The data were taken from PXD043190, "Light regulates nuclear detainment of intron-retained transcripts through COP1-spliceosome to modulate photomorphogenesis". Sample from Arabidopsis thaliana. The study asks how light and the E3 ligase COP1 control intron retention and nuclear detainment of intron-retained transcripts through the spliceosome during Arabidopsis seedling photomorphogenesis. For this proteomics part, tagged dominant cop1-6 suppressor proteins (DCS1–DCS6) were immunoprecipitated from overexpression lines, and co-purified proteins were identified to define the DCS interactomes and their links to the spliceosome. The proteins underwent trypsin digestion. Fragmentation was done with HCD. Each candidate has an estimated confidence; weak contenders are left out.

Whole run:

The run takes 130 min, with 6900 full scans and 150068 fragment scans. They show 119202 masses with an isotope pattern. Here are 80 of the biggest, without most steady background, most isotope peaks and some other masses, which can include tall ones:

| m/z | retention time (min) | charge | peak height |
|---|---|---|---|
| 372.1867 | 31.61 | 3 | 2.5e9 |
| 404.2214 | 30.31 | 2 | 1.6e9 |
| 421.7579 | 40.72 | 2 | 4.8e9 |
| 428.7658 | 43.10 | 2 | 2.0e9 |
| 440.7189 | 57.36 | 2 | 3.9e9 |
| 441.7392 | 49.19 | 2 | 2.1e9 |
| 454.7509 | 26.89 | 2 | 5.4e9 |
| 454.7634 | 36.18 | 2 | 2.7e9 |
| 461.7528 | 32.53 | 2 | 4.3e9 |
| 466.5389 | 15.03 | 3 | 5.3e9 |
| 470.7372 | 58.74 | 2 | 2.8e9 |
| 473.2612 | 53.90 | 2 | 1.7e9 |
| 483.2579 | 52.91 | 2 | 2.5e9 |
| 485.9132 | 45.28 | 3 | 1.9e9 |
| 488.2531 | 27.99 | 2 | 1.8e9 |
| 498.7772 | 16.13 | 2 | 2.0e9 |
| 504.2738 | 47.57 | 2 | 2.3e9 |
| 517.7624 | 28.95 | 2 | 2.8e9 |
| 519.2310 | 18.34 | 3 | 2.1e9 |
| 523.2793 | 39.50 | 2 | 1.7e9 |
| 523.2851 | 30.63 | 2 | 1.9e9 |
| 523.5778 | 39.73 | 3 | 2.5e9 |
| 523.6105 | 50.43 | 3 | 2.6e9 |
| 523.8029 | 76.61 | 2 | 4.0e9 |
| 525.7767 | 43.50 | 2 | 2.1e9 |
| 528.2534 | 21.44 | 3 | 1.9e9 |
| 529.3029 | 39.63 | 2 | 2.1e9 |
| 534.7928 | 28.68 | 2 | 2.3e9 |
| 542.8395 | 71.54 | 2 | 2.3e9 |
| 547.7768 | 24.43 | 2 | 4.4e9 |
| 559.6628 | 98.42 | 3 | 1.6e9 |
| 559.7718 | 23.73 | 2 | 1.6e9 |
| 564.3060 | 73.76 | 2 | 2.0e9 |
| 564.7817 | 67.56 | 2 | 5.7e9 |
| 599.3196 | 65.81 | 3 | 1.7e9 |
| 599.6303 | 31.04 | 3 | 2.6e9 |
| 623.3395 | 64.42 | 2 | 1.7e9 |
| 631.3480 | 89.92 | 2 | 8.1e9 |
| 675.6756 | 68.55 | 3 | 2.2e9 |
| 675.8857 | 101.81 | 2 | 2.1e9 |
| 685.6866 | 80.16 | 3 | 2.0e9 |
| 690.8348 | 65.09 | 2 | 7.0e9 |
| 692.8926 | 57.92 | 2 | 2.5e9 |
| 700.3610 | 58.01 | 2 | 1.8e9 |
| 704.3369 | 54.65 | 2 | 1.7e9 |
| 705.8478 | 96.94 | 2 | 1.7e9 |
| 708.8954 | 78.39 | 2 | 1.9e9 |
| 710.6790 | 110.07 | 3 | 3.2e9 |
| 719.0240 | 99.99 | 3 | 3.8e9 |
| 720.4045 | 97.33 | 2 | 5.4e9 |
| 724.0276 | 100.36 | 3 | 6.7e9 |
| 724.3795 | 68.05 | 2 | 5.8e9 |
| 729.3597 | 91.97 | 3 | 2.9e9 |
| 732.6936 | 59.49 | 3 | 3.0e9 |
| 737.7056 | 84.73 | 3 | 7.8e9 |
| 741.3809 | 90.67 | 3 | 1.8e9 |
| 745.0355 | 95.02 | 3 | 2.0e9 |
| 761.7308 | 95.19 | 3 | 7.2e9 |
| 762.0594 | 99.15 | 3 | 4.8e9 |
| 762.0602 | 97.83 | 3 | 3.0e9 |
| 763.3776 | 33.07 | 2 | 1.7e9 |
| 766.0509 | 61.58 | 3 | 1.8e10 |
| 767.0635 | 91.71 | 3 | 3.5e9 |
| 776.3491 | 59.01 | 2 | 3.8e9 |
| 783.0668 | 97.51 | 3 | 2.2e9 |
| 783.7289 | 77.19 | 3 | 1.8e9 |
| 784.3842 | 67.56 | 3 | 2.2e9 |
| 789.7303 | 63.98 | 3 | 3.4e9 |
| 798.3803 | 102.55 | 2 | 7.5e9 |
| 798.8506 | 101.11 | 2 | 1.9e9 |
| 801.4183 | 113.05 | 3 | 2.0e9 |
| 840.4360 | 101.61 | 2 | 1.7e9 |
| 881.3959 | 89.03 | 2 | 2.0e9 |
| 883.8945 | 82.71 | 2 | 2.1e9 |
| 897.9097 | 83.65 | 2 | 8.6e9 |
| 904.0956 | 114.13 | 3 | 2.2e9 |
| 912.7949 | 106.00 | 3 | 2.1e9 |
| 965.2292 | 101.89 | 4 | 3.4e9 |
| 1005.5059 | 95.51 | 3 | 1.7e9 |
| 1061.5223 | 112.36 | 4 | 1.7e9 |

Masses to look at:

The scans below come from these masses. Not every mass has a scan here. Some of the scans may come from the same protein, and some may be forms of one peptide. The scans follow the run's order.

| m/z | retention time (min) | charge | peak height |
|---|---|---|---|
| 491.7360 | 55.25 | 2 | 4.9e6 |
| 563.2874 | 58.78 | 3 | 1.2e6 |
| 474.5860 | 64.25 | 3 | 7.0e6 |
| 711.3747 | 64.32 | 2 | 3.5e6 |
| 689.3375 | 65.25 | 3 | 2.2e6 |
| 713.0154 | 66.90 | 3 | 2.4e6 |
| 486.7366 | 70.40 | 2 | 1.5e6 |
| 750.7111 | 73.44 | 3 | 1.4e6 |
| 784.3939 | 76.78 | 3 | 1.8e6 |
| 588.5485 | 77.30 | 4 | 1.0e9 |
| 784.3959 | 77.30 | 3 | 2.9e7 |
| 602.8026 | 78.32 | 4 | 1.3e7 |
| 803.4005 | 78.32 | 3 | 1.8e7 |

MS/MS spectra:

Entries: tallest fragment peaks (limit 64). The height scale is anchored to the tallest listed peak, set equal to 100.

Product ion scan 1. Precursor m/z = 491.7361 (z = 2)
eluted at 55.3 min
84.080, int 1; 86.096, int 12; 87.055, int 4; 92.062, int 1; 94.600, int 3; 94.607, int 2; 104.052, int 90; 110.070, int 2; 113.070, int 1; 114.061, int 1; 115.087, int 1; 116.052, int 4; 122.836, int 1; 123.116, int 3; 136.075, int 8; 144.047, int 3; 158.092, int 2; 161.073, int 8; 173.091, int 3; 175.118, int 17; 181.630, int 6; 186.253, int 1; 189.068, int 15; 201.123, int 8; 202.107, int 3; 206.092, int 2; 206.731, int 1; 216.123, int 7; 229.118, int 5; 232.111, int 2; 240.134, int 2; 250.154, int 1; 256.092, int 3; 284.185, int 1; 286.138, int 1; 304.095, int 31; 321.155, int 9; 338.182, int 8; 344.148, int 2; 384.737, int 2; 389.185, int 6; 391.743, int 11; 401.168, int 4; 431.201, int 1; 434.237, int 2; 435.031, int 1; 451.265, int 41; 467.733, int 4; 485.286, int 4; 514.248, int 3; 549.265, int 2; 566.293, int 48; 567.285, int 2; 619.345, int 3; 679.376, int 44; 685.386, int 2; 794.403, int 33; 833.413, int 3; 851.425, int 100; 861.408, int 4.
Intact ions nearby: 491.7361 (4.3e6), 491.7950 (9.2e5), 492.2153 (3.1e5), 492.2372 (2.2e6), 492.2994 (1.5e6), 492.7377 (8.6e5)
ID: MGDIDLYR - 0.99
Peak assignments: 851.425 is y7+, 104.052 is immonium M, 566.293 is y4+, 679.376 is y5+, 451.265 is y3+, 794.403 is y6+, 304.095 is b3+, 175.118 is y1+, 189.068 is b2+, 86.096 is immonium L/I, 321.155 is y2-NH3+, 136.075 is immonium Y, 338.182 is y2+, 161.073 is a2+, 201.123 is internal-DI-CO, 229.118 is internal-DI, 401.168 is internal-GDID, 833.413 is y7-H2O+, 549.265 is y4-NH3+, 158.092 is y1-NH3+, 434.237 is y3-NH3+, 286.138 is internal-GDI

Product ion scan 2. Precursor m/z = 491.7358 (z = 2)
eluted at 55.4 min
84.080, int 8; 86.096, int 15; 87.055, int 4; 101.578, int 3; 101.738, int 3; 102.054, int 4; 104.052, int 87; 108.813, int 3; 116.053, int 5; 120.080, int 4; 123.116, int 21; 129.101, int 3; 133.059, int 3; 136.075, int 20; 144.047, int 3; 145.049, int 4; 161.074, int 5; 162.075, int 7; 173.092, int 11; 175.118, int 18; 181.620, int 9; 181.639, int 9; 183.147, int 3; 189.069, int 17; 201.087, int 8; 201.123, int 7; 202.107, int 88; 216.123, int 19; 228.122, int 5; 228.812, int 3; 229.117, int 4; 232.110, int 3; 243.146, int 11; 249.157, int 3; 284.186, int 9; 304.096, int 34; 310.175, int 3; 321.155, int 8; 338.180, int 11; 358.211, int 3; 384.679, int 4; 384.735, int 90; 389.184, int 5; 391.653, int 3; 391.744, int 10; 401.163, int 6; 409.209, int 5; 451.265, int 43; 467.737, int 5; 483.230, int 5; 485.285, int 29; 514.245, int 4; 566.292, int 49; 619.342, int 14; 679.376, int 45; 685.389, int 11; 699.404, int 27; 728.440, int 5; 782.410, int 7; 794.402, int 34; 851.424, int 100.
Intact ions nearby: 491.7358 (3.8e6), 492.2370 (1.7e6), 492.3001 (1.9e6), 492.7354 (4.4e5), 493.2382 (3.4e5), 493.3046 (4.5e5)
Same precursor as scan 1 and at about the same time. Recurring here: scan 1's b3+, y1+, y2+, y3+, y4+, y5+, y6+ and y7+.
ID: MGDIDLYR - 0.99
Peak assignments: 851.424 is y7+, 104.052 is immonium M, 566.292 is y4+, 679.376 is y5+, 451.265 is y3+, 304.096 is b3+, 794.402 is y6+, 136.075 is immonium Y, 175.118 is y1+, 189.069 is b2+, 86.096 is immonium L/I, 338.180 is y2+, 321.155 is y2-NH3+, 201.123 is internal-DI-CO, 401.163 is internal-GDID, 161.074 is a2+, 229.117 is internal-DI

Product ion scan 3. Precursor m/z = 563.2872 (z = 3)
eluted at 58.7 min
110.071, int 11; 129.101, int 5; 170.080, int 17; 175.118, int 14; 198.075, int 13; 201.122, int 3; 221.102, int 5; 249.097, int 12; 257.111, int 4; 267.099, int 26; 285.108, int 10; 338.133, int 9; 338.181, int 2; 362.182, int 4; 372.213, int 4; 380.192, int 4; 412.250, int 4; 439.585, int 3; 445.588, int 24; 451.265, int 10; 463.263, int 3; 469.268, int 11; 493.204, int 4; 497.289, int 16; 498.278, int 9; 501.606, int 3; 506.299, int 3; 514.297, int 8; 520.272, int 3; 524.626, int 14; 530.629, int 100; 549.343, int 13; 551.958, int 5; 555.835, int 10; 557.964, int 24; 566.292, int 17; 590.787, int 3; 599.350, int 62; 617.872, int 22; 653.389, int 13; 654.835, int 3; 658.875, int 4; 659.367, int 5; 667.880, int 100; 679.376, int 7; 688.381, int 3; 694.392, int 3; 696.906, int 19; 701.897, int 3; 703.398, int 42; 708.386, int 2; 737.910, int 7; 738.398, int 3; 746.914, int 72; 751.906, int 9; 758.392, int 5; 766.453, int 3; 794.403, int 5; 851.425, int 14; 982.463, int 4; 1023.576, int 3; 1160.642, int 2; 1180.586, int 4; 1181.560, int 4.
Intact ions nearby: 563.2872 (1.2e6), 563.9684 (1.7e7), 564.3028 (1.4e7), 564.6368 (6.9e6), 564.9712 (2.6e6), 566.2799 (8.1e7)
Compared with scan 1, this peptide measures about 705.38 Da heavier. Recurring here: that scan's y1+, y2+, y3+, y4+, y5+, y6+ and y7+.
ID: EHLKPTMGDIDLYR - 0.90
Peak assignments: 566.292 is y4+, 175.118 is y1+, 851.425 is y7+, 249.097 is b2-H2O+, 110.071 is immonium H, 451.265 is y3+, 679.376 is y5+, 794.403 is y6+, 380.192 is b3+, 362.182 is b3-H2O+, 982.463 is y8+, 688.381 is b6-H2O+, 590.787 is y10++, 520.272 is y13+++, 654.835 is y11++, 338.181 is y2+

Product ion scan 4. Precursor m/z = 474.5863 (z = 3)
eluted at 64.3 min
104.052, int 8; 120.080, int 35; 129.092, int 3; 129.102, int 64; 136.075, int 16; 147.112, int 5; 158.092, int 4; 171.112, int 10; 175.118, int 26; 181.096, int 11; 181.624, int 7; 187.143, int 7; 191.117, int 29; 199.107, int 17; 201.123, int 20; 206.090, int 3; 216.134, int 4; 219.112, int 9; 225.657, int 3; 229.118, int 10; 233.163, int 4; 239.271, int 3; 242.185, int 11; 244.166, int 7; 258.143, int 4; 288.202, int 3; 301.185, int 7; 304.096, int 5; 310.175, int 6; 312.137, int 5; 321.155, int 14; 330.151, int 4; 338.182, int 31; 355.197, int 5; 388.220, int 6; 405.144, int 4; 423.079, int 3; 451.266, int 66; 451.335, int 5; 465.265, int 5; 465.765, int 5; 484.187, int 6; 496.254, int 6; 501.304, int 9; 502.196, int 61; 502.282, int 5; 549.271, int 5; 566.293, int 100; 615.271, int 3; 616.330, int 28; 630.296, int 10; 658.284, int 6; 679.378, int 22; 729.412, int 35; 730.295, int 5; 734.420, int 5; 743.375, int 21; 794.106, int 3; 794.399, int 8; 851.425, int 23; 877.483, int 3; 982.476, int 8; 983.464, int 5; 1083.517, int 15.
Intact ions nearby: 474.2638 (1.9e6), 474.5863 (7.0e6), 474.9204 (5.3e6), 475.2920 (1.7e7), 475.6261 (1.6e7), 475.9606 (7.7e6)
Relative to scan 3, the neutral mass is about 266.10 Da lighter. Shared peaks include scan 3's y1+, y2+, y3+, y4+, y5+, y6+ and y7+.
ID: LKPTMGDIDLYR - 0.99
Peak assignments: 566.293 is y4+, 451.266 is y3+, 502.196 is internal-PTMGD, 338.182 is y2+, 175.118 is y1+, 851.425 is y7+, 679.378 is y5+, 743.375 is b7+, 201.123 is internal-DI-CO, 199.107 is internal-PT, 136.075 is immonium Y, 1083.517 is y9+, 321.155 is y2-NH3+, 181.096 is internal-PT-H2O, 242.185 is b2+, 171.112 is internal-PT-CO, 229.118 is internal-DI, 794.399 is y6+, 104.052 is immonium M, 549.271 is y4-NH3+, 304.096 is internal-MGD, 405.144 is internal-TMGD, 158.092 is y1-NH3+

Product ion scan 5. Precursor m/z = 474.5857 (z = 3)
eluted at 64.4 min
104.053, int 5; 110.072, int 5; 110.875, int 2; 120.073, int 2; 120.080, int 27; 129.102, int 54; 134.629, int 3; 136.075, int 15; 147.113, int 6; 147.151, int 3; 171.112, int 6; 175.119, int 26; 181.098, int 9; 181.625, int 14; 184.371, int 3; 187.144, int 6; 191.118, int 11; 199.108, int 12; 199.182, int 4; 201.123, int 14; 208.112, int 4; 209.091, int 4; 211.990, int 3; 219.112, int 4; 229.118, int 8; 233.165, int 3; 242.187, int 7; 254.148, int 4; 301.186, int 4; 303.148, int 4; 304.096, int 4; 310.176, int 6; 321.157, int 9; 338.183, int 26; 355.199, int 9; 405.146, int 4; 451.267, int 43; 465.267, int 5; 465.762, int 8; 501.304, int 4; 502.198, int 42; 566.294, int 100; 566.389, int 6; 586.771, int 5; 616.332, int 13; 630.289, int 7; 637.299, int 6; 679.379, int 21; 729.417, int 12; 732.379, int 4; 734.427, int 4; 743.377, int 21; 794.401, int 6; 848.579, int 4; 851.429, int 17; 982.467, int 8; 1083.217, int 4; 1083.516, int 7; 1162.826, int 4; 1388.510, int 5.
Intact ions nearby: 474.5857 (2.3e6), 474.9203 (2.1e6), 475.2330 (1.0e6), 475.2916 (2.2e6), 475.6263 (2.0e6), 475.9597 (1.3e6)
Same precursor as scan 4 and at about the same time. The peaks in common include scan 4's y1+, y2+, y3+, y4+, y5+, y6+, y7+ and y9+.
ID: LKPTMGDIDLYR - 0.99
Peak assignments: 566.294 is y4+, 451.267 is y3+, 502.198 is internal-PTMGD, 175.119 is y1+, 338.183 is y2+, 679.379 is y5+, 743.377 is b7+, 851.429 is y7+, 136.075 is immonium Y, 201.123 is internal-DI-CO, 199.108 is internal-PT, 321.157 is y2-NH3+, 181.098 is internal-PT-H2O, 229.118 is internal-DI, 982.467 is y8+, 1083.516 is y9+, 242.187 is b2+, 171.112 is internal-PT-CO, 794.401 is y6+, 104.053 is immonium M, 405.146 is internal-TMGD, 304.096 is internal-MGD

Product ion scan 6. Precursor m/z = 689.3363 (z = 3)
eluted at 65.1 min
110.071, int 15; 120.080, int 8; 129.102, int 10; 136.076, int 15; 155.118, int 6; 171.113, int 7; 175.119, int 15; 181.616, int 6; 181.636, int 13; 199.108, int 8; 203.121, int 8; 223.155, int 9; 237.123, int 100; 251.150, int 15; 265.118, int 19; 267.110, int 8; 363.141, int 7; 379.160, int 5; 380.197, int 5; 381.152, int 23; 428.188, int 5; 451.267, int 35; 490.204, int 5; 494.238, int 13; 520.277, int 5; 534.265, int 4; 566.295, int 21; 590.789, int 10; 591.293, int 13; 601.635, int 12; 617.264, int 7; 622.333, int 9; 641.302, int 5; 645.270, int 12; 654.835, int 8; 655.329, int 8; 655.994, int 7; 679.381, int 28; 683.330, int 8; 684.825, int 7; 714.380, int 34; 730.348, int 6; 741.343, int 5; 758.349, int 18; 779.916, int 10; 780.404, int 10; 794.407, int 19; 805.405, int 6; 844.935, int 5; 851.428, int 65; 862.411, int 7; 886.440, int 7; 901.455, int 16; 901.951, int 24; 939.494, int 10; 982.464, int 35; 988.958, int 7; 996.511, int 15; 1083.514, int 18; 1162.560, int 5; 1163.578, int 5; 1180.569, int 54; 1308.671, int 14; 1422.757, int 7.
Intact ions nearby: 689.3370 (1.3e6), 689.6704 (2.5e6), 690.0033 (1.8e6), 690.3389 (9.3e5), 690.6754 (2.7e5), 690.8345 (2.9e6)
Against scan 3, the neutral mass is about 378.15 Da heavier. Shared peaks include that scan's y3+, y4+, y5+, y6+, y7+, y8+, y10++ and y11++. Shifted by that mass: that scan's b3+ to 758.349 (b6+ here).
ID: TYNEHLKPTMGDIDLYR - 0.99
Peak assignments: 237.123 is a2+, 851.428 is y7+, 1180.569 is y10+, 982.464 is y8+, 451.267 is y3+, 679.381 is y5+, 901.951 is y15++ isotope, 381.152 is internal-NEH, 566.295 is y4+, 265.118 is b2+, 794.407 is y6+, 758.349 is b6+, 1083.514 is y9+, 901.455 is y15++, 251.150 is internal-HL, 136.076 is immonium Y, 175.119 is y1+, 110.071 is immonium H, 1308.671 is y11+, 494.238 is internal-NEHL, 591.293 is y10++ isotope, 645.270 is b5+, 779.916 is y13++, 590.789 is y10++, 223.155 is internal-HL-CO, 267.110 is internal-EH, 199.108 is internal-PT, 654.835 is y11++, 683.330 is parent-H2O+++, 363.141 is internal-NEH-H2O, 171.113 is internal-PT-CO, 886.440 is b7+, 379.160 is b3+, 1162.560 is y10-H2O+, 380.197 is internal-EHL, 534.265 is b9-NH3++

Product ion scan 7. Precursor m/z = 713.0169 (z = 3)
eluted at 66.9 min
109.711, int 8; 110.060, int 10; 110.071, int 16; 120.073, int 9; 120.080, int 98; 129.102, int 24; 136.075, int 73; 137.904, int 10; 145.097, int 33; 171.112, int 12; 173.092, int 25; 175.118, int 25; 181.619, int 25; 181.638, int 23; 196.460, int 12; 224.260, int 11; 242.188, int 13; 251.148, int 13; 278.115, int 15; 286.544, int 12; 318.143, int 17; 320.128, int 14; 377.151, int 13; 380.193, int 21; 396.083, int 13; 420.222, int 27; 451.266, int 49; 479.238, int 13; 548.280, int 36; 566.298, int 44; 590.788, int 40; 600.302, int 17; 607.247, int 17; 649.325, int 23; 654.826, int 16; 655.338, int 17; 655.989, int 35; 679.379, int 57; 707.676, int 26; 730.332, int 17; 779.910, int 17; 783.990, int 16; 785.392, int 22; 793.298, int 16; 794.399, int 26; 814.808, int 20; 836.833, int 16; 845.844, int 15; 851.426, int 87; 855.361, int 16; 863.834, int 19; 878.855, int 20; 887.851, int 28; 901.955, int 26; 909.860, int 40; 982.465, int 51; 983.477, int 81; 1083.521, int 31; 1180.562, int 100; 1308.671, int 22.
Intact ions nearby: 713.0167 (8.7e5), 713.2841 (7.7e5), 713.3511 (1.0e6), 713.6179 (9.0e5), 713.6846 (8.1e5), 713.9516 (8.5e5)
Relative to scan 6, this peptide measures about 71.04 Da heavier. Shared peaks include that scan's y7+, y8+, y9+, y10+, y10++, y11+, y11++ and y13++.
ID: ATYNEHLKPTMGDIDLYR - 0.99
Peak assignments: 1180.562 is y10+, 851.426 is y7+, 136.075 is immonium Y, 679.379 is y5+, 982.465 is y8+, 451.266 is y3+, 566.298 is y4+, 590.788 is y10++, 548.280 is y4-H2O+, 145.097 is a2+, 1083.521 is y9+, 794.399 is y6+, 173.092 is b2+, 175.118 is y1+, 1308.671 is y11+, 380.193 is internal-EHL, 779.910 is y13++, 318.143 is b3-H2O+, 110.071 is immonium H, 654.826 is y11++, 278.115 is internal-YN, 251.148 is internal-HL, 242.188 is internal-LK, 479.238 is b8++

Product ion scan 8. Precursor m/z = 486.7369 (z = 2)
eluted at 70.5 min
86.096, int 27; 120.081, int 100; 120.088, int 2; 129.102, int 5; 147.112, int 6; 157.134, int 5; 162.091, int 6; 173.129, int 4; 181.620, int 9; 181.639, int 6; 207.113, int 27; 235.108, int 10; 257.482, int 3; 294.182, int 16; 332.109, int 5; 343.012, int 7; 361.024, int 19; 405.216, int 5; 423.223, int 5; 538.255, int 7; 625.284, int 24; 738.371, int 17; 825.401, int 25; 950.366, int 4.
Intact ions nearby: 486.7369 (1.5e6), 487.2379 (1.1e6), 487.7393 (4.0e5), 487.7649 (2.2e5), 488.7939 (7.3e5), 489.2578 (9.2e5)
ID: FSLSDEFK - 0.99
Peak assignments: 120.081 is immonium F, 207.113 is a2+, 86.096 is immonium L/I, 825.401 is y7+, 625.284 is y5+, 738.371 is y6+, 294.182 is y2+, 235.108 is b2+, 538.255 is y4+, 147.112 is y1+, 332.109 is internal-SDE, 129.102 is y1-H2O+, 405.216 is y3-H2O+, 423.223 is y3+

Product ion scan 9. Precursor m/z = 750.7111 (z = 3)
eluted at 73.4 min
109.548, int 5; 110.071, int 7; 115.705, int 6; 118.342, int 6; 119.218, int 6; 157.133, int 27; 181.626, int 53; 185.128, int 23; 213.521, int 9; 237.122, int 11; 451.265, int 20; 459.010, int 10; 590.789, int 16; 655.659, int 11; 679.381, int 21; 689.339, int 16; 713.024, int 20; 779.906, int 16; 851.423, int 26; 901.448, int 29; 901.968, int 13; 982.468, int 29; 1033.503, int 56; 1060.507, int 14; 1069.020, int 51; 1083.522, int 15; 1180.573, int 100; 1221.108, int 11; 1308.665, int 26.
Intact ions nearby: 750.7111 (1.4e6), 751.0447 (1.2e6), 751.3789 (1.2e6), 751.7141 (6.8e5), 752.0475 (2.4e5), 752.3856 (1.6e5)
Compared with scan 7, this peptide measures about 113.08 Da heavier. Shared peaks include scan 7's y5+, y7+, y8+, y9+, y10+, y10++, y11+ and y13++.
ID: IATYNEHLKPTMGDIDLYR - 0.99
Peak assignments: 1180.573 is y10+, 1033.503 is y17++, 1069.020 is y18++, 982.468 is y8+, 901.448 is y15++, 157.133 is a2+, 851.423 is y7+, 1308.665 is y11+, 185.128 is b2+, 679.381 is y5+, 451.265 is y3+, 590.789 is y10++, 779.906 is y13++, 689.339 is y17+++, 1083.522 is y9+, 1060.507 is y18-NH3++, 655.659 is y16+++, 110.071 is immonium H

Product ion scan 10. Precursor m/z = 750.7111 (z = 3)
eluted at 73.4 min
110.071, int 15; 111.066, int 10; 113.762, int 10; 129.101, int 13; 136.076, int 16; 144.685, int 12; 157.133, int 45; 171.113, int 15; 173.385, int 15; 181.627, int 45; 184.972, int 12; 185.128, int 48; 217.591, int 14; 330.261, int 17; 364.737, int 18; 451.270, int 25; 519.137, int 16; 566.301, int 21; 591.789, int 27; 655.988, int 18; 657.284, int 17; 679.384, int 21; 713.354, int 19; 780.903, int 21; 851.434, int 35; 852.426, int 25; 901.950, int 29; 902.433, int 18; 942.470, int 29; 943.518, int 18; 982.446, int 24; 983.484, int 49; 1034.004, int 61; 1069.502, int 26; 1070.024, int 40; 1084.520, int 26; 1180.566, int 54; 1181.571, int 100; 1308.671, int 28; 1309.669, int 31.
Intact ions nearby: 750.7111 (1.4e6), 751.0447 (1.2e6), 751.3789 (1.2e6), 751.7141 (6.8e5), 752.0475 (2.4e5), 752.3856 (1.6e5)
The same precursor as scan 9 and at about the same time. Recurring here: scan 9's b2+, y3+, y5+, y7+, y10+ and y11+.
ID: IATYNEHLKPTMGDIDLYR - 0.90
Peak assignments: 1180.566 is y10+, 185.128 is b2+, 157.133 is a2+, 851.434 is y7+, 1309.669 is y11+ isotope, 942.470 is b8+, 1308.671 is y11+, 451.270 is y3+, 566.301 is y4+, 679.384 is y5+, 136.076 is immonium Y, 110.071 is immonium H

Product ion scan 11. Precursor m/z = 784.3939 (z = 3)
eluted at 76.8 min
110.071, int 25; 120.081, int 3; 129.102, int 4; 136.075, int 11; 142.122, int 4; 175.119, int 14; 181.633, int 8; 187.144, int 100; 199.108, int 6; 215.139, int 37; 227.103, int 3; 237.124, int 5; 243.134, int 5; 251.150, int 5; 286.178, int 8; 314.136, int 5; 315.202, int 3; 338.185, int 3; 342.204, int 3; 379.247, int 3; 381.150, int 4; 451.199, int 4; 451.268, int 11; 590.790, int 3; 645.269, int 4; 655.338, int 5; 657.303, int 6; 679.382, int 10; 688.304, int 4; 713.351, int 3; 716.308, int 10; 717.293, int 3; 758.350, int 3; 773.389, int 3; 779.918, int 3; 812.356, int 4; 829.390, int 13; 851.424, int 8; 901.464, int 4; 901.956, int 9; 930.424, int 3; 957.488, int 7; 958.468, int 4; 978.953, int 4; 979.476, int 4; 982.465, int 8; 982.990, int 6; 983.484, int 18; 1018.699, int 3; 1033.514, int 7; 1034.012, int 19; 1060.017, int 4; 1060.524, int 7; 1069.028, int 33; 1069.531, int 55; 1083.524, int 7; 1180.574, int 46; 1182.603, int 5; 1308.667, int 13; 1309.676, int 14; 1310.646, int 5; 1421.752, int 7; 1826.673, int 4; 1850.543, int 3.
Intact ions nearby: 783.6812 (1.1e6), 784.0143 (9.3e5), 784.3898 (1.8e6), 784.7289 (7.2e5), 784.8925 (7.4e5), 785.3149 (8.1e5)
Relative to scan 9, the neutral mass is about 101.05 Da heavier. Recurring here: scan 9's y9+, y10+, y10++, y11+, y13++, y15++, y17++ and y18++. Shifted by that mass: that scan's b2+ to 286.178 (b3+ here).
ID: TIATYNEHLKPTMGDIDLYR - 0.99
Peak assignments: 187.144 is a2+, 1069.531 is y18++ isotope, 1180.574 is y10+, 215.139 is b2+, 1069.028 is y18++, 110.071 is immonium H, 175.119 is y1+, 1309.676 is y11+ isotope, 1308.667 is y11+, 136.075 is immonium Y, 451.268 is y3+, 679.382 is y5+, 982.465 is y8+, 851.424 is y7+, 286.178 is b3+, 1033.514 is y17++, 1083.524 is y9+, 1421.752 is y12+, 1060.524 is y18-NH3++, 199.108 is internal-PT, 982.990 is y16++, 251.150 is internal-HL, 1060.017 is y18-H2O++, 901.464 is y15++, 338.185 is y2+, 379.247 is internal-HLK, 930.424 is b8+, 779.918 is y13++, 590.790 is y10++, 342.204 is internal-IDL

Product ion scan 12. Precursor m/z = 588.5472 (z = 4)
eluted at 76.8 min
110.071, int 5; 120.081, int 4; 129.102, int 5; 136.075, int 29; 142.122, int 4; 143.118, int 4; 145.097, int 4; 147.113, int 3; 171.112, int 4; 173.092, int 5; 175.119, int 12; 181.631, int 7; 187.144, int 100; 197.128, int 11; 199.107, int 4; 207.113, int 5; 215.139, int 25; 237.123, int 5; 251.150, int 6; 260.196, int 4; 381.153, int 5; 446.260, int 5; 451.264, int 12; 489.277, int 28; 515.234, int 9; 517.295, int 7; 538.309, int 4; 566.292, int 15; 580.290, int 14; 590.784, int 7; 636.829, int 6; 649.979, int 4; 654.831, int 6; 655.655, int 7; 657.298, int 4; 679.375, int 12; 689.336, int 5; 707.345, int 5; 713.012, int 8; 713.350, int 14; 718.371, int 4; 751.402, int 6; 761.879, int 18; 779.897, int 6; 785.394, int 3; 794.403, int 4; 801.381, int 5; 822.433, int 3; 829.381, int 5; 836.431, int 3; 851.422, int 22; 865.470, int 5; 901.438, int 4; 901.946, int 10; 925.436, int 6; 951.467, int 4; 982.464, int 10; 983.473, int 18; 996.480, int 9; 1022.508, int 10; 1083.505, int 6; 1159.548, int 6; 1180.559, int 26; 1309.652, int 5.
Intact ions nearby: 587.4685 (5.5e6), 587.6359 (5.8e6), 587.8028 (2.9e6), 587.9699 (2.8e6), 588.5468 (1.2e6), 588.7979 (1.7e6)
The same neutral mass as scan 11, at another charge and at about the same time. Shared peaks include scan 11's y1+, y3+, y5+, y7+, y8+, y9+, y10+ and y10++.
ID: TIATYNEHLKPTMGDIDLYR - 0.99
Peak assignments: 187.144 is a2+, 136.075 is immonium Y, 1180.559 is y10+, 215.139 is b2+, 851.422 is y7+, 566.292 is y4+, 713.350 is y18+++ isotope, 679.375 is y5+, 451.264 is y3+, 175.119 is y1+, 197.128 is b2-H2O+, 982.464 is y8+, 713.012 is y18+++, 590.784 is y10++, 655.655 is y16+++, 1083.505 is y9+, 779.897 is y13++, 251.150 is internal-HL, 654.831 is y11++, 110.071 is immonium H, 381.153 is internal-NEH, 173.092 is internal-AT, 689.336 is y17+++, 794.403 is y6+, 171.112 is internal-PT-CO, 199.107 is internal-PT, 901.438 is y15++, 145.097 is internal-AT-CO

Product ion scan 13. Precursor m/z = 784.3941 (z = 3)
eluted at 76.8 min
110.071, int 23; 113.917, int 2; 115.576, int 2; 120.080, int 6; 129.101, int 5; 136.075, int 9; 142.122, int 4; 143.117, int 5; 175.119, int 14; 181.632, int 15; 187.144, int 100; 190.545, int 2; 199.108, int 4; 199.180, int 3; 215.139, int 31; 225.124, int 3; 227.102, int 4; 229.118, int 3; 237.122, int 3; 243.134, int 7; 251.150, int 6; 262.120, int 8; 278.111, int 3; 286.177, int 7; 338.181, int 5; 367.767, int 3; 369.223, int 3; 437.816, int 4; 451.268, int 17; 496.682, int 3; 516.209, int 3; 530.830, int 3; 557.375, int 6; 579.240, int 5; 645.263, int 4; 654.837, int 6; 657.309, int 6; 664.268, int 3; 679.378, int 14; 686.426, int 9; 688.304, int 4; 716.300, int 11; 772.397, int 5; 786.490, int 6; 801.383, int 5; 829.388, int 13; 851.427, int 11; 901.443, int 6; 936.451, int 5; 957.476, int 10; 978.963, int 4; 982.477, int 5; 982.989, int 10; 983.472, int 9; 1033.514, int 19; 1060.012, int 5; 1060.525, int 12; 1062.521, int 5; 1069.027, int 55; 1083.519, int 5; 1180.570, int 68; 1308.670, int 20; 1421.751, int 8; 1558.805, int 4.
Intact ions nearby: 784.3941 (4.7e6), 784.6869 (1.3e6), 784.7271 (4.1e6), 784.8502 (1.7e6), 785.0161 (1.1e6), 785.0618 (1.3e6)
Same precursor as scan 11 and at about the same time. Recurring here: that scan's y9+, y10+, y11+, y12+, y15++, y16++, y17++ and y18++.
ID: TIATYNEHLKPTMGDIDLYR - 0.99
Peak assignments: 187.144 is a2+, 1180.570 is y10+, 1069.027 is y18++, 215.139 is b2+, 110.071 is immonium H, 1308.670 is y11+, 1033.514 is y17++, 451.268 is y3+, 175.119 is y1+, 679.378 is y5+, 1060.525 is y18-NH3++, 851.427 is y7+, 982.989 is y16++, 136.075 is immonium Y, 1421.751 is y12+, 286.177 is b3+, 251.150 is internal-HL, 654.837 is y11++, 901.443 is y15++, 982.477 is y8+, 1060.012 is y18-H2O++, 1083.519 is y9+, 338.181 is y2+, 199.108 is internal-PT, 1558.805 is y13+, 229.118 is internal-DI

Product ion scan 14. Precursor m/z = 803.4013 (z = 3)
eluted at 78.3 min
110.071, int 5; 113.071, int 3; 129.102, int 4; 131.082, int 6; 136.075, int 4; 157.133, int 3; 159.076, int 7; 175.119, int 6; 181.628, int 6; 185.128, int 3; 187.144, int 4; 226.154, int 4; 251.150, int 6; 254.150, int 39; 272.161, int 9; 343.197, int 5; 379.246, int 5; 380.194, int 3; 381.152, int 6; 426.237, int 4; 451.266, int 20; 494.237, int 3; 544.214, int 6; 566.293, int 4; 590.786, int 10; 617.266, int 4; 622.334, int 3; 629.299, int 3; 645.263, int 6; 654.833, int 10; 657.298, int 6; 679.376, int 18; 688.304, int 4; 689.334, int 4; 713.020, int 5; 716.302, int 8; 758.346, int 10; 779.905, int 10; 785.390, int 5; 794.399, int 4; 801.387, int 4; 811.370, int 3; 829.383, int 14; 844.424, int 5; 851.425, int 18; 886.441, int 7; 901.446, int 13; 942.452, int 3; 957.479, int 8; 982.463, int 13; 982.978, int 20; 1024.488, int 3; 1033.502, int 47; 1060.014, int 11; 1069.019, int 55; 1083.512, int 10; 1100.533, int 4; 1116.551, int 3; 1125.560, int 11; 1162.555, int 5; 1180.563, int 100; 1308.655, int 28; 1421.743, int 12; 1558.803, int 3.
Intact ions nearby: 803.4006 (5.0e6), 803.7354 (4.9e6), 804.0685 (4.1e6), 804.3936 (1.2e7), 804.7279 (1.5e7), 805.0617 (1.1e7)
Compared with scan 13, this peptide measures about 57.02 Da heavier. Recurring here: scan 13's y11+, y11++, y12+, y13+, y15++, y16++, y17++ and y18++. Shifted by that mass: that scan's b2+ to 272.161 (b3+ here), b3+ to 343.197 (b4+ here).
ID: GTIATYNEHLKPTMGDIDLYR - 0.99
Peak assignments: 1180.563 is y10+, 1069.019 is y18++, 1033.502 is y17++, 254.150 is b3-H2O+, 1308.655 is y11+, 451.266 is y3+, 982.978 is y16++, 679.376 is y5+, 851.425 is y7+, 982.463 is y8+, 901.446 is y15++, 1421.743 is y12+, 1125.560 is y19++, 1060.014 is y18-H2O++, 1083.512 is y9+, 779.905 is y13++, 590.786 is y10++, 654.833 is y11++, 272.161 is b3+, 159.076 is b2+, 251.150 is internal-HL, 381.152 is internal-NEH, 131.082 is a2+, 544.214 is internal-YNEH, 175.119 is y1+, 713.020 is y18+++, 343.197 is b4+, 110.071 is immonium H, 844.424 is y14++, 379.246 is internal-HLK, 1162.555 is y10-H2O+, 226.154 is internal-KP, 566.293 is y4+, 426.237 is b5-H2O+, 794.399 is y6+, 136.075 is immonium Y, 1100.533 is b10+, 185.128 is internal-IA, 1558.803 is y13+, 494.237 is internal-NEHL, 1024.488 is y17-H2O++, 1116.551 is y19-H2O++, 380.194 is internal-EHL, 157.133 is internal-IA-CO

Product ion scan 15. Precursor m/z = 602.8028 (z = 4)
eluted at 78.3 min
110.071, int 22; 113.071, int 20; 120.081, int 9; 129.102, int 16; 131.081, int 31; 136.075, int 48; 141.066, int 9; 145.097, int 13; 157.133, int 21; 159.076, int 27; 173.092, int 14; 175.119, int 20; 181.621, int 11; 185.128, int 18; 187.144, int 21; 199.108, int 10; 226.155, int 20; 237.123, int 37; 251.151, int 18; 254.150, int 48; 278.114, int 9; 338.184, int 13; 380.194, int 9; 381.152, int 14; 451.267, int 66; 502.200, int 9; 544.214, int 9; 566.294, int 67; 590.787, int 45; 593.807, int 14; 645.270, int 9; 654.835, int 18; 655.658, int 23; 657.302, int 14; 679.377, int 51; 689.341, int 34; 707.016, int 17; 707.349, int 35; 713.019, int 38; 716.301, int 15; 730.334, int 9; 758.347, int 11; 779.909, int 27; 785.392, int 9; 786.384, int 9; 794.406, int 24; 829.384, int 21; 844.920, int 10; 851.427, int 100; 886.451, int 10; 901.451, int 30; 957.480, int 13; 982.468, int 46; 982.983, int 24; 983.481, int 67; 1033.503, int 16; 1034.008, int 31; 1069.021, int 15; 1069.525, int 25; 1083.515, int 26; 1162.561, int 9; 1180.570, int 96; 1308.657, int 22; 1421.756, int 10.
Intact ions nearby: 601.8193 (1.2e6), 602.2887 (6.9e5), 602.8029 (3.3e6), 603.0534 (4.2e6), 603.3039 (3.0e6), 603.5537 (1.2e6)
The same neutral mass as scan 14, at another charge and at about the same time. Shared peaks include scan 14's y11++, y12+, y13++, y15++, y16++, y17++, y18++ and y18+++.
ID: GTIATYNEHLKPTMGDIDLYR - 0.99
Peak assignments: 851.427 is y7+, 1180.570 is y10+, 566.294 is y4+, 451.267 is y3+, 679.377 is y5+, 254.150 is b3-H2O+, 136.075 is immonium Y, 982.468 is y8+, 590.787 is y10++, 713.019 is y18+++, 689.341 is y17+++, 131.081 is a2+, 1034.008 is y17++ isotope, 901.451 is y15++, 779.909 is y13++, 159.076 is b2+, 1083.515 is y9+, 1069.525 is y18++ isotope, 794.406 is y6+, 982.983 is y16++, 655.658 is y16+++, 1308.657 is y11+, 110.071 is immonium H, 157.133 is internal-IA-CO, 175.119 is y1+, 226.155 is internal-KP, 185.128 is internal-IA, 654.835 is y11++, 251.151 is internal-HL, 1033.503 is y17++, 1069.021 is y18++, 381.152 is internal-NEH, 173.092 is internal-AT, 338.184 is y2+, 145.097 is internal-AT-CO, 199.108 is internal-PT, 1421.756 is y12+, 141.066 is b2-H2O+, 1162.561 is y10-H2O+, 502.200 is internal-PTMGD, 544.214 is internal-YNEH, 278.114 is internal-YN, 380.194 is internal-EHL

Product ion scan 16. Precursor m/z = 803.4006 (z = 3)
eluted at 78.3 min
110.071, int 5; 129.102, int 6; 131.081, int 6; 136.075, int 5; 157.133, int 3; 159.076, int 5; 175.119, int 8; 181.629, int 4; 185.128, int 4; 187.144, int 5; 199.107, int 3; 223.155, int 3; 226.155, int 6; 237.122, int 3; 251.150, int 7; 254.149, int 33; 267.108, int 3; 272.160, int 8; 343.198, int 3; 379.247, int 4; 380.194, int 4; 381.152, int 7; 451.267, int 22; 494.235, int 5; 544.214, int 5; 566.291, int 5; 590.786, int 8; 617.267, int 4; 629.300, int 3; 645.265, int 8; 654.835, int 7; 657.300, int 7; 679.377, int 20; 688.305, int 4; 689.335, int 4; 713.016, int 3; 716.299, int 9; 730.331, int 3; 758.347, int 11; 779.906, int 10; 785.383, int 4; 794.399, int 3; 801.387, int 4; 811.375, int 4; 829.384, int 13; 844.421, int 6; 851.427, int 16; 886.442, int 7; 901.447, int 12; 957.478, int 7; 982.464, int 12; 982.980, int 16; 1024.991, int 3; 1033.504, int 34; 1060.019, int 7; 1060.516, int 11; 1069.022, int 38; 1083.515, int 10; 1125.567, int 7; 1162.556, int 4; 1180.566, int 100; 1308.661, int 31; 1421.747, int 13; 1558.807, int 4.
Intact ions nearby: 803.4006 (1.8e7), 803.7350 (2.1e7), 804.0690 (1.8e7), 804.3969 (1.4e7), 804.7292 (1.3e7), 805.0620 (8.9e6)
Same precursor as scan 14 and at about the same time. The peaks in common include scan 14's y13++, y14++, y15++, y16++, y17++, y18++, y18+++ and y19++.
ID: GTIATYNEHLKPTMGDIDLYR - 0.99
Peak assignments: 1180.566 is y10+, 1069.022 is y18++, 1033.504 is y17++, 254.149 is b3-H2O+, 1308.661 is y11+, 451.267 is y3+, 679.377 is y5+, 851.427 is y7+, 982.980 is y16++, 1421.747 is y12+, 901.447 is y15++, 982.464 is y8+, 1060.516 is y18-NH3++, 1083.515 is y9+, 779.906 is y13++, 175.119 is y1+, 590.786 is y10++, 272.160 is b3+, 251.150 is internal-HL, 381.152 is internal-NEH, 1125.567 is y19++, 654.835 is y11++, 1060.019 is y18-H2O++, 131.081 is a2+, 844.421 is y14++, 226.155 is internal-KP, 566.291 is y4+, 494.235 is b9++, 159.076 is b2+, 136.075 is immonium Y, 544.214 is internal-YNEH, 110.071 is immonium H, 379.247 is internal-HLK, 1162.556 is y10-H2O+, 1558.807 is y13+, 185.128 is internal-IA, 380.194 is internal-EHL, 343.198 is b4+, 1024.991 is y17-NH3++, 223.155 is internal-HL-CO, 713.016 is y18+++, 157.133 is internal-IA-CO, 794.399 is y6+, 199.107 is internal-PT, 267.108 is internal-EH

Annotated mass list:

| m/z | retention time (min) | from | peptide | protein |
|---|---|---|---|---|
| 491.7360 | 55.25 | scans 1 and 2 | MGDIDLYR | BRR2A |
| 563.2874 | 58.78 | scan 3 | EHLKPTMGDIDLYR | BRR2A |
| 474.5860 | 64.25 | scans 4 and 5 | LKPTMGDIDLYR | BRR2A |
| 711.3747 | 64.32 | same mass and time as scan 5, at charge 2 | LKPTMGDIDLYR | BRR2A |
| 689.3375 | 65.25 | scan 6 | TYNEHLKPTMGDIDLYR | BRR2A |
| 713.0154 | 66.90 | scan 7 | ATYNEHLKPTMGDIDLYR | BRR2A |
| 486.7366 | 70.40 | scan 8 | FSLSDEFK | BRR2A |
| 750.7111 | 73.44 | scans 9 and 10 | IATYNEHLKPTMGDIDLYR | BRR2A |
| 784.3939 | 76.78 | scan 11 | TIATYNEHLKPTMGDIDLYR | BRR2A |
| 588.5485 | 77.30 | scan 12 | TIATYNEHLKPTMGDIDLYR | BRR2A |
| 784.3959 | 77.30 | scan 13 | TIATYNEHLKPTMGDIDLYR | BRR2A |
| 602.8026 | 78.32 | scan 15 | GTIATYNEHLKPTMGDIDLYR | BRR2A |
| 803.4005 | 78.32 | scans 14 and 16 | GTIATYNEHLKPTMGDIDLYR | BRR2A |

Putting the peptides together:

- Scans 1, 2, 3, 4, 5, 6, 7, 8, 9, 10, 11, 12, 13, 14, 15 and 16: 9 peptides of DExH-box ATP-dependent RNA helicase DExH12 (BRR2A, Q9SYP1). These scans cover residues 1020-1040 and 1042-1049 of its 2171 residues.